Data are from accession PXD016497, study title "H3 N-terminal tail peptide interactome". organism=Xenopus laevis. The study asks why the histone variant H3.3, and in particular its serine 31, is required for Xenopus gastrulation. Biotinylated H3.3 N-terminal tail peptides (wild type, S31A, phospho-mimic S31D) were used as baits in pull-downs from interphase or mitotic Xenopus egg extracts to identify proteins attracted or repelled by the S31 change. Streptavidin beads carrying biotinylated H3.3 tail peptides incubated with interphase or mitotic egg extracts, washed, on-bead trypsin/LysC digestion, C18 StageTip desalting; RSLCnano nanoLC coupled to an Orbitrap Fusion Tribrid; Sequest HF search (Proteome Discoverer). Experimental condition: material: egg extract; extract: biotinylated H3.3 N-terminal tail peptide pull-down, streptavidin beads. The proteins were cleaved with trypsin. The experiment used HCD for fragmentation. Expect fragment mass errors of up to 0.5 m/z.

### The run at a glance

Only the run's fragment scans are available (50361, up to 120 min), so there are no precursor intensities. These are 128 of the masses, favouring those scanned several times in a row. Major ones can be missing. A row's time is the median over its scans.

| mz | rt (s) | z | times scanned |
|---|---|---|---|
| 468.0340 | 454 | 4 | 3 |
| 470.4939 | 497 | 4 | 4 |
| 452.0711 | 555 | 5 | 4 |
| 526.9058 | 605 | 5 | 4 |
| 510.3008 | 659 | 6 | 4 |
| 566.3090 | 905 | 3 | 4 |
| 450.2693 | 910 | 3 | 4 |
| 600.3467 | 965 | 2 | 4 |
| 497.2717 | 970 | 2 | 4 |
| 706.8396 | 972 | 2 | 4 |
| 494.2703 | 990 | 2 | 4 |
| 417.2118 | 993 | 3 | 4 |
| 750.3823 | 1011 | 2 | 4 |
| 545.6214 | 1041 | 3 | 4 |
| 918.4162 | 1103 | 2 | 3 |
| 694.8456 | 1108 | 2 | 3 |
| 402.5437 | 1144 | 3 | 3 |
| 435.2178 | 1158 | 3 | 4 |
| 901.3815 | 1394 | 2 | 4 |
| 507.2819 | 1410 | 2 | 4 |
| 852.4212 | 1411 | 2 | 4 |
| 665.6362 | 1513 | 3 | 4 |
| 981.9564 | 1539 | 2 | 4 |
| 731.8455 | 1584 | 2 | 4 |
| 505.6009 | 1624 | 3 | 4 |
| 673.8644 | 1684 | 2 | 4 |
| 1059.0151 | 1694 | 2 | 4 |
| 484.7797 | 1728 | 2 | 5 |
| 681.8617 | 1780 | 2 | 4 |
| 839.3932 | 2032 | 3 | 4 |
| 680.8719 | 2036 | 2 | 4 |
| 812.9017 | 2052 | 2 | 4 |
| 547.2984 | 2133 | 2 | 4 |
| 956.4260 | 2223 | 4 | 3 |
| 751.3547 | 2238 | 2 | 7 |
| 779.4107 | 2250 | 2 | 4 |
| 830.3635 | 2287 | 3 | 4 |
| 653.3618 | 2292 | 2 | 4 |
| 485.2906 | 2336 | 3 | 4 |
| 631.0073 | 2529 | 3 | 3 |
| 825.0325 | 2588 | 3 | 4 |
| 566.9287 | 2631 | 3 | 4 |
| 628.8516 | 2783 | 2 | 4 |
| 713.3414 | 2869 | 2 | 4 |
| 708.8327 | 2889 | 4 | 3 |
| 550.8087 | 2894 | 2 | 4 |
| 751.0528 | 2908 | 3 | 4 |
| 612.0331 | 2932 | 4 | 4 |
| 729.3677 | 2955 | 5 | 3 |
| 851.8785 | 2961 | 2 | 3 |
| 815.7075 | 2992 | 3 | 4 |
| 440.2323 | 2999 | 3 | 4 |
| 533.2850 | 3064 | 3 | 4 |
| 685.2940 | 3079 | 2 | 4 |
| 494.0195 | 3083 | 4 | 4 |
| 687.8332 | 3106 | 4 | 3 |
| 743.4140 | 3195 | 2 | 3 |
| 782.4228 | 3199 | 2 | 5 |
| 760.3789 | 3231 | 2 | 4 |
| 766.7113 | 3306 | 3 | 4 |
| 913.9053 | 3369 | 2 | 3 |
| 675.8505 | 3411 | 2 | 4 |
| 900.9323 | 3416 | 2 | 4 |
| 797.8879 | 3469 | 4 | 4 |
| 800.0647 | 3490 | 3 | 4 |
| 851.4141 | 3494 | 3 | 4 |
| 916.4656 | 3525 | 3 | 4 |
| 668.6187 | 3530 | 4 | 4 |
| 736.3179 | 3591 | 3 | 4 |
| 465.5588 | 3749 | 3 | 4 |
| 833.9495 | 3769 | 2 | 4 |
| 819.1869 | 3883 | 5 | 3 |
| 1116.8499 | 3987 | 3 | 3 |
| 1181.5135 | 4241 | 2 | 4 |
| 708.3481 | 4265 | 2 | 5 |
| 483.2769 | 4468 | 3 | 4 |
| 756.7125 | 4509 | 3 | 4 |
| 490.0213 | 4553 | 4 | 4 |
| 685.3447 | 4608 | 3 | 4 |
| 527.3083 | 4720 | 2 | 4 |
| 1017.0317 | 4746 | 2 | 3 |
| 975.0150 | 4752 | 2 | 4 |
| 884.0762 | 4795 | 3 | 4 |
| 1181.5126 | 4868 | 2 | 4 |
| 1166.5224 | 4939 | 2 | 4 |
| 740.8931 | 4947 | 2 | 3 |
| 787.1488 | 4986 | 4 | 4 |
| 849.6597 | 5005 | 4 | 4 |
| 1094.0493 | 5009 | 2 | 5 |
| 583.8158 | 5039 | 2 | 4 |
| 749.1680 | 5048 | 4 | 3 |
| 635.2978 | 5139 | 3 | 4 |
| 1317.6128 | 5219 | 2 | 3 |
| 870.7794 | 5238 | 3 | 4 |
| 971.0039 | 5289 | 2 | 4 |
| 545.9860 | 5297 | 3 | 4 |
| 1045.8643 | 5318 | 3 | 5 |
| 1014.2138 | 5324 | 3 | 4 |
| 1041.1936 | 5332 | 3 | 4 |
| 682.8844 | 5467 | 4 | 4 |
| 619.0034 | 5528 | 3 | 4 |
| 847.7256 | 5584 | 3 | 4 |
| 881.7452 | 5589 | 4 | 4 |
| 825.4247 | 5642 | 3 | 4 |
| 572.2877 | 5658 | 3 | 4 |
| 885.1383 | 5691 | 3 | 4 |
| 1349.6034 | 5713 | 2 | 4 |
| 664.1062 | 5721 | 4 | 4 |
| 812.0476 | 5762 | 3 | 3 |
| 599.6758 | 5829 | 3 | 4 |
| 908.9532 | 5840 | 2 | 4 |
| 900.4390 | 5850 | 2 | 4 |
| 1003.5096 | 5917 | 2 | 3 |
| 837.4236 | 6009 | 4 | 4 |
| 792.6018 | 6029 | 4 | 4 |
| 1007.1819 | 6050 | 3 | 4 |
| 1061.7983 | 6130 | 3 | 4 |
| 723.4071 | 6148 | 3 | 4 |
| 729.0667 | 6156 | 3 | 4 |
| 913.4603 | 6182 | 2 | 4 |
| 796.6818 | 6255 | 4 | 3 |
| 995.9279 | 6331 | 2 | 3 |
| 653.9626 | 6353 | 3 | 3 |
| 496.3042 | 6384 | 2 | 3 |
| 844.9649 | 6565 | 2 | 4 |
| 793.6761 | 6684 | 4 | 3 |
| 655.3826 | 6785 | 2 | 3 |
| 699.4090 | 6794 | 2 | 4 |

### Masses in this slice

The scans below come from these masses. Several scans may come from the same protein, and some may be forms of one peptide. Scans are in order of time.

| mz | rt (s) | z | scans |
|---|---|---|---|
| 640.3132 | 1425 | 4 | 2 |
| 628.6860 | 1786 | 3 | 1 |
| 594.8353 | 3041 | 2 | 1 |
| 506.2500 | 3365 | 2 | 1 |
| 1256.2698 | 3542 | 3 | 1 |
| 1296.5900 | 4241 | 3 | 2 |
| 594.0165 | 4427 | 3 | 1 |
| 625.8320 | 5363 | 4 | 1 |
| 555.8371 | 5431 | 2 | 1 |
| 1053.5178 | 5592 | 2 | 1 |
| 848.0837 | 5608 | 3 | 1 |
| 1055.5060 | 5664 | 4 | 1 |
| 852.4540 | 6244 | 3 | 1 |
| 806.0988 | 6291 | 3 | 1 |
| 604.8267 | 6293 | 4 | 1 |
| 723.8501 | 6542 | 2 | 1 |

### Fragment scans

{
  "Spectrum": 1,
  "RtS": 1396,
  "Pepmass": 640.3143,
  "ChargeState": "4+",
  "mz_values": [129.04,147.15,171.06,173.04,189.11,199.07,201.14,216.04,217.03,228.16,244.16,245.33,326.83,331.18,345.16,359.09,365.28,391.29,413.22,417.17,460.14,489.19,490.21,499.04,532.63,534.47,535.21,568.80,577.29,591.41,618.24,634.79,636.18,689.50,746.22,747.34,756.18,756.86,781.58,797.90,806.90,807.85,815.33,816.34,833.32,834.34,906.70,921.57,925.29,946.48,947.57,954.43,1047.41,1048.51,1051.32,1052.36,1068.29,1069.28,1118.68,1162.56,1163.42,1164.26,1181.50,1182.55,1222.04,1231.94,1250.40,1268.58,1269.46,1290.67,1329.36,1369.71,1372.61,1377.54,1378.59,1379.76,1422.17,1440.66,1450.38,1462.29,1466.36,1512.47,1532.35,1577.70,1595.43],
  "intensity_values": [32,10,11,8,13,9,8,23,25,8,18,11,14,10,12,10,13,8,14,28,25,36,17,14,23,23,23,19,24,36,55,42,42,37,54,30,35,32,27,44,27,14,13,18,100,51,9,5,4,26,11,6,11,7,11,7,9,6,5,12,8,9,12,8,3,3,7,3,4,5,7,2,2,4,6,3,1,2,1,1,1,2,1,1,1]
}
Possible identities:
- TDKDLHDENLSQDTLSQESVRK - confident, 99%
Fragment assignments:
  129.04 y1-H2O
  147.15 y1
  173.04 b3(2+)
  217.03 b2
  345.16 b3
  413.22 b7(2+)
  417.17 y7(2+)
  460.14 b4
  489.19 y4
  591.41 b10(2+)
  618.24 y5
  634.79 b11(2+)
  689.50 y12(2+)
  746.22 y6
  747.34 y6+i
  756.18 b13(2+)
  781.58 y20(3+)
  797.90 b14-H2O(2+)
  806.90 b14(2+)
  815.33 y7-H2O
  816.34 y7-NH3
  833.32 y7
  834.34 y7+i
  906.70 b16(2+)
  925.29 y16(2+)
  946.48 y8
  947.57 y8+i
  954.43 b8
  1047.41 y9
  1048.51 y9+i
  1051.32 b9-NH3
  1052.36 b9-NH3+i
  1068.29 b9
  1069.28 b9+i
  1162.56 y10
  1181.50 b10
  1182.55 b10+i
  1250.40 b11-H2O
  1268.58 b11
  1290.67 y11
  1377.54 y12
  1378.59 b12-H2O
  1379.76 b12-H2O+i

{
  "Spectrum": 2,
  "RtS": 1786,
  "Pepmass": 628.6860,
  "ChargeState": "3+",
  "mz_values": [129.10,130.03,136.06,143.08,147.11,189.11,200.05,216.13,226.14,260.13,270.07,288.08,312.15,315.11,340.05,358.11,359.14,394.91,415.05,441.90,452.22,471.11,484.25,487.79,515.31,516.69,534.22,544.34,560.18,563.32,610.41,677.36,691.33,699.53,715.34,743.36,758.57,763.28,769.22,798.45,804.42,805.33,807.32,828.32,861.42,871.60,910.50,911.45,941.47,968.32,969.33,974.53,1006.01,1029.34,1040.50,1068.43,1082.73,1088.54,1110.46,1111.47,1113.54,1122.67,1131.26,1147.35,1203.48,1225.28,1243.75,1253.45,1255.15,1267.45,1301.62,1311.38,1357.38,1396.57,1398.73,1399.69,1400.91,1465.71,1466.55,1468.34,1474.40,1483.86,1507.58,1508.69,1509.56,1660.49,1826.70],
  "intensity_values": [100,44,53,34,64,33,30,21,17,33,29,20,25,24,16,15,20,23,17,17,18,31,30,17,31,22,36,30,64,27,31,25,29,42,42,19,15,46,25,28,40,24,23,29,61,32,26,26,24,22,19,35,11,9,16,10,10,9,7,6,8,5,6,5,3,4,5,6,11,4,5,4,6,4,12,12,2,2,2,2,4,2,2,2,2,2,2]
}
Possible identities:
- AAGASKPDVIISKDGDVIK - confident, 99%
Fragment assignments:
  129.10 y1-H2O
  136.06 b4(2+)
  143.08 b2
  147.11 y1
  200.05 b3
  260.13 y2
  340.05 b5-H2O
  358.11 b5
  359.14 y3
  452.22 b14(3+)
  471.11 b15(3+)
  487.79 y9(2+)
  544.34 y10(2+)
  677.36 b14(2+)
  691.33 y13-NH3(2+) or y13-H2O(2+)
  763.28 b16(2+)
  798.45 y15-H2O(2+)
  804.42 b17-H2O(2+) or b17-NH3(2+)
  807.32 y15(2+)
  861.42 y8
  871.60 y17(2+)
  910.50 b10
  974.53 y9
  1110.46 b12
  1111.47 b12+i
  1301.62 y12
  1398.73 y13
  1399.69 y13+i
  1508.69 b16-NH3
  1509.56 b16-NH3+i

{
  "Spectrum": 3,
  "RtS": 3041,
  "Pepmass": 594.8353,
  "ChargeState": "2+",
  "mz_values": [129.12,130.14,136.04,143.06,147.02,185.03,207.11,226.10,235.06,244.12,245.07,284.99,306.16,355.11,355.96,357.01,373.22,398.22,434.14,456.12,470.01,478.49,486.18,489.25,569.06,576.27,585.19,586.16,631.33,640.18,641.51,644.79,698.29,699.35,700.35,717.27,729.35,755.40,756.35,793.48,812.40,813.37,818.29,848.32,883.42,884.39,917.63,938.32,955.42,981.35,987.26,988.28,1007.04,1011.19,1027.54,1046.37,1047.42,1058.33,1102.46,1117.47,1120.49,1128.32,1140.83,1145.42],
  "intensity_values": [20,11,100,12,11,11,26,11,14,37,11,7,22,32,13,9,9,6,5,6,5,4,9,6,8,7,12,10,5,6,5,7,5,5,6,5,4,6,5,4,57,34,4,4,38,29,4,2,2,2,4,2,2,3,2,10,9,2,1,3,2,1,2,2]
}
Possible identities:
- AAYAGGLVLEPK - confident, 99%
Fragment assignments:
  129.12 y1-H2O
  136.04 Y immonium
  143.06 b2
  147.02 y1
  226.10 y2-H2O
  244.12 y2
  306.16 b3
  355.11 y3-H2O
  373.22 y3
  434.14 b5
  486.18 y4
  576.27 a7
  585.19 y5
  698.29 y6
  755.40 y7
  812.40 y8
  813.37 y8+i
  883.42 y9
  1046.37 y10
  1117.47 y11

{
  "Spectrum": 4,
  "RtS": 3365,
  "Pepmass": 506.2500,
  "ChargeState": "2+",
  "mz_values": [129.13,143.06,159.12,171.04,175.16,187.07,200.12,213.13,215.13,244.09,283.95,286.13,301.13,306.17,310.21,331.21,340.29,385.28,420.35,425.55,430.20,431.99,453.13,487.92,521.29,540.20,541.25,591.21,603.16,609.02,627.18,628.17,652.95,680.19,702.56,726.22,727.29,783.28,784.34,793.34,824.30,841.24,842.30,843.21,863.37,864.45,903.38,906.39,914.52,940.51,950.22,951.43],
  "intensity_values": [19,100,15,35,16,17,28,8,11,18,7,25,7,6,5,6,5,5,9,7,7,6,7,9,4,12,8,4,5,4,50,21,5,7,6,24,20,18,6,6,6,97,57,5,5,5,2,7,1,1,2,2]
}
Possible identities:
- AVDVSSFMR - confident, 99%
Fragment assignments:
  143.06 a2
  171.04 b2
  175.16 y1
  286.13 b3
  306.17 y2
  385.28 b4
  453.13 y3
  540.20 y4
  627.18 y5
  628.17 y5+i
  726.22 y6
  824.30 y7-NH3
  841.24 y7
  842.30 y7+i

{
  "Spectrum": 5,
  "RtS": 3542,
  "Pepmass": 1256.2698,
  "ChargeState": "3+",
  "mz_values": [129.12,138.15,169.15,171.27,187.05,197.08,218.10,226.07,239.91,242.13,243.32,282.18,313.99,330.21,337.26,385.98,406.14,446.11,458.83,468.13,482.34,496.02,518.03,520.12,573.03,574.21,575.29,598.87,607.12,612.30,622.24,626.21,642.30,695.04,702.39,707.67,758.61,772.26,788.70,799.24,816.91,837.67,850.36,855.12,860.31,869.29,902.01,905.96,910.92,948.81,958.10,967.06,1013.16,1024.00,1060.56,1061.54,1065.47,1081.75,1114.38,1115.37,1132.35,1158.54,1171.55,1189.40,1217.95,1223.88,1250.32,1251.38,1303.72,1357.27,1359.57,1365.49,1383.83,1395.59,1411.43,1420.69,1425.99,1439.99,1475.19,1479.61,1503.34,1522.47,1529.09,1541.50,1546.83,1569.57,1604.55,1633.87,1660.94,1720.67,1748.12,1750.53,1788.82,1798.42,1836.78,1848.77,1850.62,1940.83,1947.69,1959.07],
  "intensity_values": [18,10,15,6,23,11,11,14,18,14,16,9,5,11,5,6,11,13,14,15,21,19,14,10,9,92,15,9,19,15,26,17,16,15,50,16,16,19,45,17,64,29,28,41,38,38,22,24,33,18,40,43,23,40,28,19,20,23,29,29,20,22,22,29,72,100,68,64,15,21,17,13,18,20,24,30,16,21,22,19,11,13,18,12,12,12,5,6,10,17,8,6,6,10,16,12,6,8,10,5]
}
Possible identities: unknown

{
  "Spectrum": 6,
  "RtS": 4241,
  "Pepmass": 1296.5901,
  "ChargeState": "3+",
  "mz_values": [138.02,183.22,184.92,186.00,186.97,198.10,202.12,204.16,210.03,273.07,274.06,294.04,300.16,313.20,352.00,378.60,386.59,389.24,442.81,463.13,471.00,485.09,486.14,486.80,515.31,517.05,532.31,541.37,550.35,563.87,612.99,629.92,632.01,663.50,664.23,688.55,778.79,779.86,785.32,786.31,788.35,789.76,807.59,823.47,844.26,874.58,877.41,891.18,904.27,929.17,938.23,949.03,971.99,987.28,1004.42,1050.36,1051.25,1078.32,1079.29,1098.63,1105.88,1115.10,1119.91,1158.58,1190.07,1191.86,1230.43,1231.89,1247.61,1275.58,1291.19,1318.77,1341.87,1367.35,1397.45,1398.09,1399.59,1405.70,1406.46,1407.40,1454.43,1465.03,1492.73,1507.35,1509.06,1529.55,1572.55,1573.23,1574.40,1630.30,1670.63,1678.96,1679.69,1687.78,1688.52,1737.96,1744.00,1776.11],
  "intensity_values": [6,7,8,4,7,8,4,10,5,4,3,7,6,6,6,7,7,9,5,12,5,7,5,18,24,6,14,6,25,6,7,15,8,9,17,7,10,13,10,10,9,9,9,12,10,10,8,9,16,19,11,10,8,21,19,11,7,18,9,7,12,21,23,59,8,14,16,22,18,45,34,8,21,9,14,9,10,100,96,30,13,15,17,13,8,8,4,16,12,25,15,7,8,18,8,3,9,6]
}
Possible identities:
- IADSQDDSMDPYSFSEQDSSLNENLSQSLRPQRK - fairly confident, 90%
Fragment assignments:
  300.16 b3
  442.81 y7(2+)
  515.31 b5
  550.35 y9(2+)
  664.23 y11(2+)
  929.17 y16(2+)
  1050.36 a10 or y18(2+)
  1078.32 b10
  1079.29 b10+i
  1115.10 y19(2+)
  1158.58 y20(2+)
  1275.58 y22(2+)
  1405.70 y24(2+)
  1454.43 y25-H2O(2+)

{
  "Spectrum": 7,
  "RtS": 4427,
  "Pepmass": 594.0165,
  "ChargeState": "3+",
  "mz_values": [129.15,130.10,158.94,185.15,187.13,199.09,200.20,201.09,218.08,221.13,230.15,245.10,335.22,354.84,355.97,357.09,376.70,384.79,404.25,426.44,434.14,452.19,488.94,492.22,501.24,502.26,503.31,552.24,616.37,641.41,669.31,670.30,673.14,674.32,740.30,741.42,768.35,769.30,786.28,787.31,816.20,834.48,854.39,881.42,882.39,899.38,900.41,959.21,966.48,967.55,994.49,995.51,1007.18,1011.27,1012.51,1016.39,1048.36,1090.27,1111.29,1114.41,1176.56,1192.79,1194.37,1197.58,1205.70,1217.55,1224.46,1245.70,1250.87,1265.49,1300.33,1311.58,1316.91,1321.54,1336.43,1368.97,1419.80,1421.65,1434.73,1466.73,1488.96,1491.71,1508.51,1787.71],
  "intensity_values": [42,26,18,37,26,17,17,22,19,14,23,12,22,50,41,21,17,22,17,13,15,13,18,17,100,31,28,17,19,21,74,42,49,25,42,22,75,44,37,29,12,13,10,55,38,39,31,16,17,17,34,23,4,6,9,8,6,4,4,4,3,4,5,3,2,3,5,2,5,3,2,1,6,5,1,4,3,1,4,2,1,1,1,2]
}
Possible identities:
- IRGDINVLLIGDPSVAK - confident, 99%
Fragment assignments:
  158.94 y3(2+)
  201.09 y2-NH3
  218.08 y2
  335.22 b6(2+)
  384.79 b7(2+) or y8-H2O(2+)
  404.25 y4
  488.94 b9-H2O(2+)
  501.24 y5
  502.26 y5+i
  616.37 y6
  669.31 b6
  670.30 b6+i
  673.14 y7
  674.32 y7+i
  740.30 a7
  768.35 b7
  769.30 b7+i
  786.28 y8
  881.42 b8
  882.39 b8+i
  899.38 y9
  994.49 b9
  995.51 b9+i
  1012.51 y10

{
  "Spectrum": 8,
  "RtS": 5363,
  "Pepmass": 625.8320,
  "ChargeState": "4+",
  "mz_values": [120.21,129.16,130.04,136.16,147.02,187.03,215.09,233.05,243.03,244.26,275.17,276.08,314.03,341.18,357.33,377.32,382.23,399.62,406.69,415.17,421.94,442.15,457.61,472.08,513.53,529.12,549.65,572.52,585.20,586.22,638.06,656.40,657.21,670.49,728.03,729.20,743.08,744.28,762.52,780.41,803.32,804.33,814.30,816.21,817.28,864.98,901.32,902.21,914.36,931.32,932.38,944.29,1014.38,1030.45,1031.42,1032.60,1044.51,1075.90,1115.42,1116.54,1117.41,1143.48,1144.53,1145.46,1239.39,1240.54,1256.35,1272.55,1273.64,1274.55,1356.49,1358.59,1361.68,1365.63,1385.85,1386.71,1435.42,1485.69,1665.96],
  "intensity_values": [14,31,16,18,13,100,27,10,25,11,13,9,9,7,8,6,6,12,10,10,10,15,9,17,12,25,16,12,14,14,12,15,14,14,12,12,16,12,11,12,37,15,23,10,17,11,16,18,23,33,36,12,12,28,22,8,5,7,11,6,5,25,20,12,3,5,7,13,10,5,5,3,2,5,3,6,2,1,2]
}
Possible identities:
- TIERQDAETALELVQFAYFKK - confident, 99%
Fragment assignments:
  120.21 F immonium
  129.16 y1-H2O
  136.16 Y immonium
  147.02 y1
  187.03 a2
  215.09 b2
  275.17 y2
  421.94 y3
  472.08 b8(2+) or a4
  572.52 y9(2+)
  585.20 y4
  656.40 y5
  670.49 b12-H2O(2+)
  729.20 y12(2+)
  743.08 b6
  803.32 y6
  804.33 y6+i
  814.30 b7
  931.32 y7
  1030.45 y8
  1031.42 y8+i
  1044.51 b9
  1115.42 b10
  1116.54 b10+i
  1143.48 y9 or y19(2+)
  1272.55 y10
  1273.64 y10+i
  1385.85 y11

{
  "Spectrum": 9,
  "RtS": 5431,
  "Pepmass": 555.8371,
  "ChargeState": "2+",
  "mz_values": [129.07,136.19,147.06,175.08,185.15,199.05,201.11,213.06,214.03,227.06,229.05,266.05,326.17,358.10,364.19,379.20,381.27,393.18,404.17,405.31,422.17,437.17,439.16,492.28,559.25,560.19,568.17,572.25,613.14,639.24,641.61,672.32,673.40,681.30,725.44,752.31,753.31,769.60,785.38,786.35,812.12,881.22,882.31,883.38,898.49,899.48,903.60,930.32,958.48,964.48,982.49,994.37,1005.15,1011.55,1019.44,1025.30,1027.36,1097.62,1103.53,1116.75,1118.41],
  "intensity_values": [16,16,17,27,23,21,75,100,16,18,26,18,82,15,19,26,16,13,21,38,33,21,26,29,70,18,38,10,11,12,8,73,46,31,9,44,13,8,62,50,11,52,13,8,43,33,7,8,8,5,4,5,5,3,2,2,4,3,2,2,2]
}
Possible identities:
- (ac)-AVLLLHQFK - confident, 99%
Fragment assignments:
  129.07 y1-H2O
  147.06 y1
  185.15 a2
  213.06 b2
  326.17 b3
  393.18 y6(2+)
  404.17 y3-H2O
  422.17 y3
  439.16 b4
  559.25 y4
  560.19 y4+i
  672.32 y5
  785.38 y6
  898.49 y7
  964.48 b8

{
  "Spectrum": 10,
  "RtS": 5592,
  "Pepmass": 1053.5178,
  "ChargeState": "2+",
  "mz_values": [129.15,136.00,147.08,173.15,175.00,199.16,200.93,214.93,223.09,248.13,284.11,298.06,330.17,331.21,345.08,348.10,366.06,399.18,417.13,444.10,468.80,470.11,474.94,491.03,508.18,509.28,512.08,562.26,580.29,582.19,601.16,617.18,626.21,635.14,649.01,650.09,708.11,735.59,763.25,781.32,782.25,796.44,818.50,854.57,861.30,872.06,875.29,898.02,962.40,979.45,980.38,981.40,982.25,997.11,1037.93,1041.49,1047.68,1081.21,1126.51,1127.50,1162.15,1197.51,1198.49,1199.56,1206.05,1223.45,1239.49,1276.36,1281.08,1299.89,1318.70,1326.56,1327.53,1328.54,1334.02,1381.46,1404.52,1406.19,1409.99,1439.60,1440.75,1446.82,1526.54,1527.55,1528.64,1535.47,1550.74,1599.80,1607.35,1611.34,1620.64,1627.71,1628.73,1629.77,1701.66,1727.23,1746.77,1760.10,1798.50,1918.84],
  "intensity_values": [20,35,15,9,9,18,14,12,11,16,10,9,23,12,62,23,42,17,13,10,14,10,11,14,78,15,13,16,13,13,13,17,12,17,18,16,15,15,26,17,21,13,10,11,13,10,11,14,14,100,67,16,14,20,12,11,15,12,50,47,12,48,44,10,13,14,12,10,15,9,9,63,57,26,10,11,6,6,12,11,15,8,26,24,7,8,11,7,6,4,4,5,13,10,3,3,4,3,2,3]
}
Possible identities:
- YSDLTSLEAFPSSSIYPTK - confident, 99%
Fragment assignments:
  147.08 y1
  223.09 a2
  248.13 y2
  345.08 y3
  348.10 b3-H2O
  366.06 b3
  508.18 y4
  509.28 y4+i
  562.26 b5-H2O
  580.29 b5
  962.40 b9-H2O or y9-NH3
  979.45 y9
  1126.51 y10
  1197.51 y11
  1198.49 y11+i
  1326.56 y12
  1327.53 y12+i
  1439.60 y13
  1627.71 y15

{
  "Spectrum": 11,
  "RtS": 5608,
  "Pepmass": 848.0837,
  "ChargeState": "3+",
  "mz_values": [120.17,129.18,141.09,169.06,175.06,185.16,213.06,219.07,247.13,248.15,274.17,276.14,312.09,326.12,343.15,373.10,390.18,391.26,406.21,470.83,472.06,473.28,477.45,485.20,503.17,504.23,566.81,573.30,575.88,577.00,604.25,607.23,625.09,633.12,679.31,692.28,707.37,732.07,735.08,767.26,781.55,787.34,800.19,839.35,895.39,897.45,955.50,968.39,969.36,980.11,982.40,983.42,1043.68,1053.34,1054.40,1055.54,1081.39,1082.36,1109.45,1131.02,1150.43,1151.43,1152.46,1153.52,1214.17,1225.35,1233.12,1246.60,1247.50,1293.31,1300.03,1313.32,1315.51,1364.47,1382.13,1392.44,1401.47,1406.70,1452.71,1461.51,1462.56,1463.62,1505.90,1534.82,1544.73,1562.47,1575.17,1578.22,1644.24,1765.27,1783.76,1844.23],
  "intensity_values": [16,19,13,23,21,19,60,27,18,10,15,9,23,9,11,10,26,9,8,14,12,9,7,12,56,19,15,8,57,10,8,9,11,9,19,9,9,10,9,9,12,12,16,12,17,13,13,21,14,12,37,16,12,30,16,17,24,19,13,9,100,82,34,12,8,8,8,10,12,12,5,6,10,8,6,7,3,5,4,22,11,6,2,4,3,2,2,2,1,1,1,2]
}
Possible identities:
- VDKDYAFEIPDVPASSEYLEVR - confident, 99%
Fragment assignments:
  175.06 y1
  274.17 y2
  326.12 b3-NH3
  343.15 b3
  575.88 y10(2+)
  604.25 b5-NH3
  679.31 y5
  692.28 b6
  839.35 b7
  895.39 y7
  968.39 b8
  969.36 b8+i
  982.40 y8
  983.42 y8+i
  1053.34 y9
  1054.40 y9+i
  1081.39 b9
  1082.36 b9+i
  1150.43 y10
  1151.43 y10+i
  1364.47 y12
  1392.44 b12
  1461.51 y13
  1462.56 y13+i

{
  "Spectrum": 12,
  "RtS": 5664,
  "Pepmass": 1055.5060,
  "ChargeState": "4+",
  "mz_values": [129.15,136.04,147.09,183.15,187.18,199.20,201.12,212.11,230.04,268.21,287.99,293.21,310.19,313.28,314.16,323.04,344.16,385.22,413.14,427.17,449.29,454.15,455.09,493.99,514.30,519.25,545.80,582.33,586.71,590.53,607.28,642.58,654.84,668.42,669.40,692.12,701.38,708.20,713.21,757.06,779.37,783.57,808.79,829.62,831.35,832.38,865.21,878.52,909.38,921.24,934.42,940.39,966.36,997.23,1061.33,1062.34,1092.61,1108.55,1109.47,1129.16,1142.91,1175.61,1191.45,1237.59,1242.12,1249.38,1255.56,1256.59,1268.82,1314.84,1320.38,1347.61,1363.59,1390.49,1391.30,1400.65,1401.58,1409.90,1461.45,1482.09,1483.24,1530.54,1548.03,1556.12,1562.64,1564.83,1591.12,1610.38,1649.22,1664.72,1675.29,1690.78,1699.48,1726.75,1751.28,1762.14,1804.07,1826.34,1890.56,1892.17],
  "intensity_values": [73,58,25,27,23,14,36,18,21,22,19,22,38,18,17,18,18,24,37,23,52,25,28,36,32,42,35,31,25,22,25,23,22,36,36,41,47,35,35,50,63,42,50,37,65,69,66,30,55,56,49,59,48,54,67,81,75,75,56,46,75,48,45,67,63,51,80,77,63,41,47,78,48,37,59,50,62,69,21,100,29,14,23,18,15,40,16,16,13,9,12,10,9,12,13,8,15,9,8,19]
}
Possible identities:
- KYSDLTSLEAFPSSSIYPTKDEENNPLETEYGLSTYK isolated at M+2 - leaning, 75%
- KYSDLTSLEAFPSSSIYPTKDEENN(deam)PLETEYGLSTYK isolated at M+1 - doubtful, 5%
Fragment assignments, assuming the first:
  136.04 Y immonium
  147.09 y1
  293.21 y2-NH3
  310.19 y2
  455.09 b8(2+)
  493.99 b4
  519.25 b9(2+)
  607.28 b5
  668.42 y6
  708.20 b6
  831.35 y7
  1061.33 y9
  1108.55 b10 or b20(2+)
  1242.12 y33(3+)
  1255.56 b11
  1256.59 b11+i
  1400.65 y12
  1482.09 y26(2+)
  1591.12 y28(2+)
  1726.75 b16
  1804.07 b32(2+)

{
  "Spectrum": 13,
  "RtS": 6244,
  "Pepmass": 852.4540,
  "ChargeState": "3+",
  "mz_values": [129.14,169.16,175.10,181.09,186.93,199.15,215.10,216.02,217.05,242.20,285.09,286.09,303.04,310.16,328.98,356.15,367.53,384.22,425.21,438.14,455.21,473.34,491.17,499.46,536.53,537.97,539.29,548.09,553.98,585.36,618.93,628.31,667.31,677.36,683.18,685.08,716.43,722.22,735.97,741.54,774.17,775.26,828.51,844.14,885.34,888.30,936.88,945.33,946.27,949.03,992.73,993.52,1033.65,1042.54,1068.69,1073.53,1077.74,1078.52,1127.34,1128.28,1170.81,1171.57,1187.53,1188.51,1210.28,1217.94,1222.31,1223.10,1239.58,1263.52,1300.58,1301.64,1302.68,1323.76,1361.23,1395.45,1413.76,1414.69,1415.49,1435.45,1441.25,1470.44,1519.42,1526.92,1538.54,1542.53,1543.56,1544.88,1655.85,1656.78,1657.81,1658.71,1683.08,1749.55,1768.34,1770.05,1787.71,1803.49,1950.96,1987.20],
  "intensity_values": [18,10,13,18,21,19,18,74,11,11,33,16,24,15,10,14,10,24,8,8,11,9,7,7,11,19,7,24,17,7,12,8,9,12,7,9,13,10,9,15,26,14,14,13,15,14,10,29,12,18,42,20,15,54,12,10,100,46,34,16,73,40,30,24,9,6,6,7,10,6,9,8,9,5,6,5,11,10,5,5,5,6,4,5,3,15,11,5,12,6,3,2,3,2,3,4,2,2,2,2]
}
Possible identities:
- SQSVAVSQLLELINKGNPEPFER - confident, 99%
Fragment assignments:
  175.10 y1
  216.02 b2
  285.09 b3-H2O
  303.04 b3
  455.21 b5-H2O
  473.34 y8(2+) or b5
  548.09 y4
  628.31 b12(2+)
  677.36 y5
  685.08 b13(2+)
  774.17 y6
  775.26 y6+i
  828.51 y14(2+)
  885.34 y15(2+)
  888.30 y7
  945.33 y8
  946.27 y8+i
  949.03 y16(2+)
  992.73 y17(2+)
  1042.54 y18(2+)
  1068.69 y19-H2O(2+)
  1073.53 y9
  1077.74 y19(2+)
  1127.34 y20(2+)
  1170.81 y21(2+)
  1187.53 y10
  1188.51 y10+i
  1300.58 y11
  1301.64 y11+i
  1413.76 y12
  1414.69 y12+i
  1655.85 y14
  1656.78 y14+i

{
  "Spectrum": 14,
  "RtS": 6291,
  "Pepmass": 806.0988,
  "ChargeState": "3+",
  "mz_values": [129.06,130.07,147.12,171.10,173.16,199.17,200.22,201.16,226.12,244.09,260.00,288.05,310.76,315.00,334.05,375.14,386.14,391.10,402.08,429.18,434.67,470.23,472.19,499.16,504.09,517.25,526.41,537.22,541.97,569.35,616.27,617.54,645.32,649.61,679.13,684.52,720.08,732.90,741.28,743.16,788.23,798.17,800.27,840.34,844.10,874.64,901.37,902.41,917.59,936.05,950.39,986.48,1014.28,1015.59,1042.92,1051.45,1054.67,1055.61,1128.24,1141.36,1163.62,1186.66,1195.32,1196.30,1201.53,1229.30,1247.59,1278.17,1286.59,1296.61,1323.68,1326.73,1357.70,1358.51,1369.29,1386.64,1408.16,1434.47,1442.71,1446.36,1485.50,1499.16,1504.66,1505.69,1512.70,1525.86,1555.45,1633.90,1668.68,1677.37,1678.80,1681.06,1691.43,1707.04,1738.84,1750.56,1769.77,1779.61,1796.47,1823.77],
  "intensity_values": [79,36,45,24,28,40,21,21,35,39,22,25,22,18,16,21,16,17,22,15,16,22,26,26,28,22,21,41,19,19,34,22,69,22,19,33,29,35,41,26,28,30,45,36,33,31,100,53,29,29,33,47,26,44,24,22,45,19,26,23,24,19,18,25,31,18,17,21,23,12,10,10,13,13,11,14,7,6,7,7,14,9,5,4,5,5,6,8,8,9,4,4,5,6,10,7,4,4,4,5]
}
Possible identities:
- TTDKAVDLSKDDLLGDLLQDLK - confident, 99%
Fragment assignments:
  129.06 y1-H2O
  147.12 y1
  260.00 y2
  375.14 y3
  429.18 b4-NH3
  499.16 b5-H2O
  517.25 b5
  616.27 y5 or b6
  645.32 b12(2+)
  679.13 y12(2+)
  743.16 y13(2+)
  800.27 precursor-H2O(3+)
  901.37 y8
  902.41 y8+i
  950.39 y17(2+)
  986.48 y18(2+)
  1014.28 y9
  1357.70 y12
  1358.51 y12+i
  1668.68 y15-NH3

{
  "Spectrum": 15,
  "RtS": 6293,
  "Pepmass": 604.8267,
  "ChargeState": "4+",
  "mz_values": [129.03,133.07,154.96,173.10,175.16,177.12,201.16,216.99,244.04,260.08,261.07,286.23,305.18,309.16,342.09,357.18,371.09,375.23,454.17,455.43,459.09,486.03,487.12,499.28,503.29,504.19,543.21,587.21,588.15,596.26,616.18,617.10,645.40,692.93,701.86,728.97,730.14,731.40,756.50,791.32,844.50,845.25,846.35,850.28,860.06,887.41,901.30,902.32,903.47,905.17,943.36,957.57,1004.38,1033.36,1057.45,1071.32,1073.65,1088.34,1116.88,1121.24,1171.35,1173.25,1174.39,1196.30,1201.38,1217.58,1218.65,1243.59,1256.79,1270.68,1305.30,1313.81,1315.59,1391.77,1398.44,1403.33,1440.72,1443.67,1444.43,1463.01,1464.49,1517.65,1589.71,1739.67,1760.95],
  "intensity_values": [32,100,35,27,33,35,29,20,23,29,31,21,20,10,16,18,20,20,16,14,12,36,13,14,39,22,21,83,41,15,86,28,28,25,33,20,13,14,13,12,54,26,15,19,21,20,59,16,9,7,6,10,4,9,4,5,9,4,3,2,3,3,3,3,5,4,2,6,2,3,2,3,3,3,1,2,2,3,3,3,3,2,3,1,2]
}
Same neutral mass as scan 14, in a different charge state and at about the same time. The peaks in common include scan 14's b12(2+), y2, y3 and y8.
Possible identities:
- TTDKAVDLSKDDLLGDLLQDLK - confident, 99%
Fragment assignments:
  129.03 y1-H2O
  175.16 a2
  260.08 y2
  309.16 b6(2+) or y5(2+)
  357.18 y3-H2O or b7-H2O(2+)
  375.23 y3
  503.29 y4
  616.18 y5 or b6
  645.40 b12(2+)
  692.93 b13-H2O(2+)
  701.86 b13(2+)
  731.40 b7
  844.50 y7 or b16(2+)
  901.30 y8
  902.32 y8+i
  957.57 b18(2+)
  1174.39 b11

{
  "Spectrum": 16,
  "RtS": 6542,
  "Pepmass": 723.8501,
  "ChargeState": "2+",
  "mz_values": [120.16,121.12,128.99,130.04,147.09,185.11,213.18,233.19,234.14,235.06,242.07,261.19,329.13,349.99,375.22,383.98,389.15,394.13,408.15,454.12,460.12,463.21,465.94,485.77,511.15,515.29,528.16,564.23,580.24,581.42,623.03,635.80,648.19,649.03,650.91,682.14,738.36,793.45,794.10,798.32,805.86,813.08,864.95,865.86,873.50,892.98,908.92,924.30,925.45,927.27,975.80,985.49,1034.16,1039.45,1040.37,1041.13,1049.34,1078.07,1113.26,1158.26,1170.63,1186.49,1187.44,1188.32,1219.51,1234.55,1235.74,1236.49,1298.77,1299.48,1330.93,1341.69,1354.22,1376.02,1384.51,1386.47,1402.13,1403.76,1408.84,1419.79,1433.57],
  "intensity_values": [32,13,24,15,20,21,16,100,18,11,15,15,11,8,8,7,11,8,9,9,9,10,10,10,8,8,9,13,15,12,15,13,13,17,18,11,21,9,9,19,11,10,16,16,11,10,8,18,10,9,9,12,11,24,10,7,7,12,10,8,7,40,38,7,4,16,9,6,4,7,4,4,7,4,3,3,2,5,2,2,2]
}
Possible identities:
- FIFDWDYALEK - confident, 99%
Fragment assignments:
  128.99 y1-H2O
  147.09 y1
  233.19 a2
  261.19 b2
  389.15 y3
  408.15 b3
  460.12 y4
  738.36 y6
  924.30 y7
  925.45 y7+i
  1039.45 y8
  1040.37 y8+i
  1186.49 y9
  1299.48 y10

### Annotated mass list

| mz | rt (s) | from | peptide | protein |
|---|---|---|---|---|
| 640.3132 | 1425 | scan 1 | TDKDLHDENLSQDTLSQESVRK | mmcm3 |
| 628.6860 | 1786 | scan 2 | AAGASKPDVIISKDGDVIK | fabp4.L |
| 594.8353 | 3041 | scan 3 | AAYAGGLVLEPK | pola1 |
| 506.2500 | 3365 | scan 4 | AVDVSSFMR | fabp4.L |
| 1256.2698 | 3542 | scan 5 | no label | - |
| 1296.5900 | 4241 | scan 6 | IADSQDDSMDPYSFSEQDSSLNENLSQSLRPQRK | mmcm3 |
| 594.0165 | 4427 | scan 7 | IRGDINVLLIGDPSVAK | mmcm3 (or a close relative) |
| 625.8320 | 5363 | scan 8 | TIERQDAETALELVQFAYFKK | mmcm3 |
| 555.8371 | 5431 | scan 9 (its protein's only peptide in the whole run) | (ac)-AVLLLHQFK | gltp-b (rests on one peptide) |
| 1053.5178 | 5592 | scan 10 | YSDLTSLEAFPSSSIYPTK | mmcm3 |
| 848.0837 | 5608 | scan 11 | VDKDYAFEIPDVPASSEYLEVR | pola1 |
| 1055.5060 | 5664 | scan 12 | KYSDLTSLEAFPSSSIYPTKDEENNPLETEYGLSTYK isolated at M+2 (uncertain) | mmcm3 |
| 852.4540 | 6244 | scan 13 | SQSVAVSQLLELINKGNPEPFER | mmcm3 |
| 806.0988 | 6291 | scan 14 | TTDKAVDLSKDDLLGDLLQDLK | pola1 |
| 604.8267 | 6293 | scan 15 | TTDKAVDLSKDDLLGDLLQDLK | pola1 |
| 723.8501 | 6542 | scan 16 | FIFDWDYALEK | pola1 |

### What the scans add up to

- Scans 1, 6, 7, 8, 10, 12 and 13: 7 peptides of Maternal DNA replication licensing factor mcm3 (mmcm3, P49739). These scans cover residues 158-194, 335-351, 636-656, 665-686, 694-727 and 759-781 of its 807 residues. 1 of the peptides could also come from a close relative.
- Scans 2 and 4: 2 peptides of Fatty acid binding protein 4, adipocyte L homeolog (fabp4.L, Q5FWM7). These scans cover residues 24-32 and 34-52 of its 133 residues.
- Scans 3, 11, 14, 15 and 16: 4 peptides of DNA polymerase alpha catalytic subunit (pola1, Q9DE46). These scans cover residues 135-156, 435-456, 836-847 and 1394-1404 of its 1458 residues.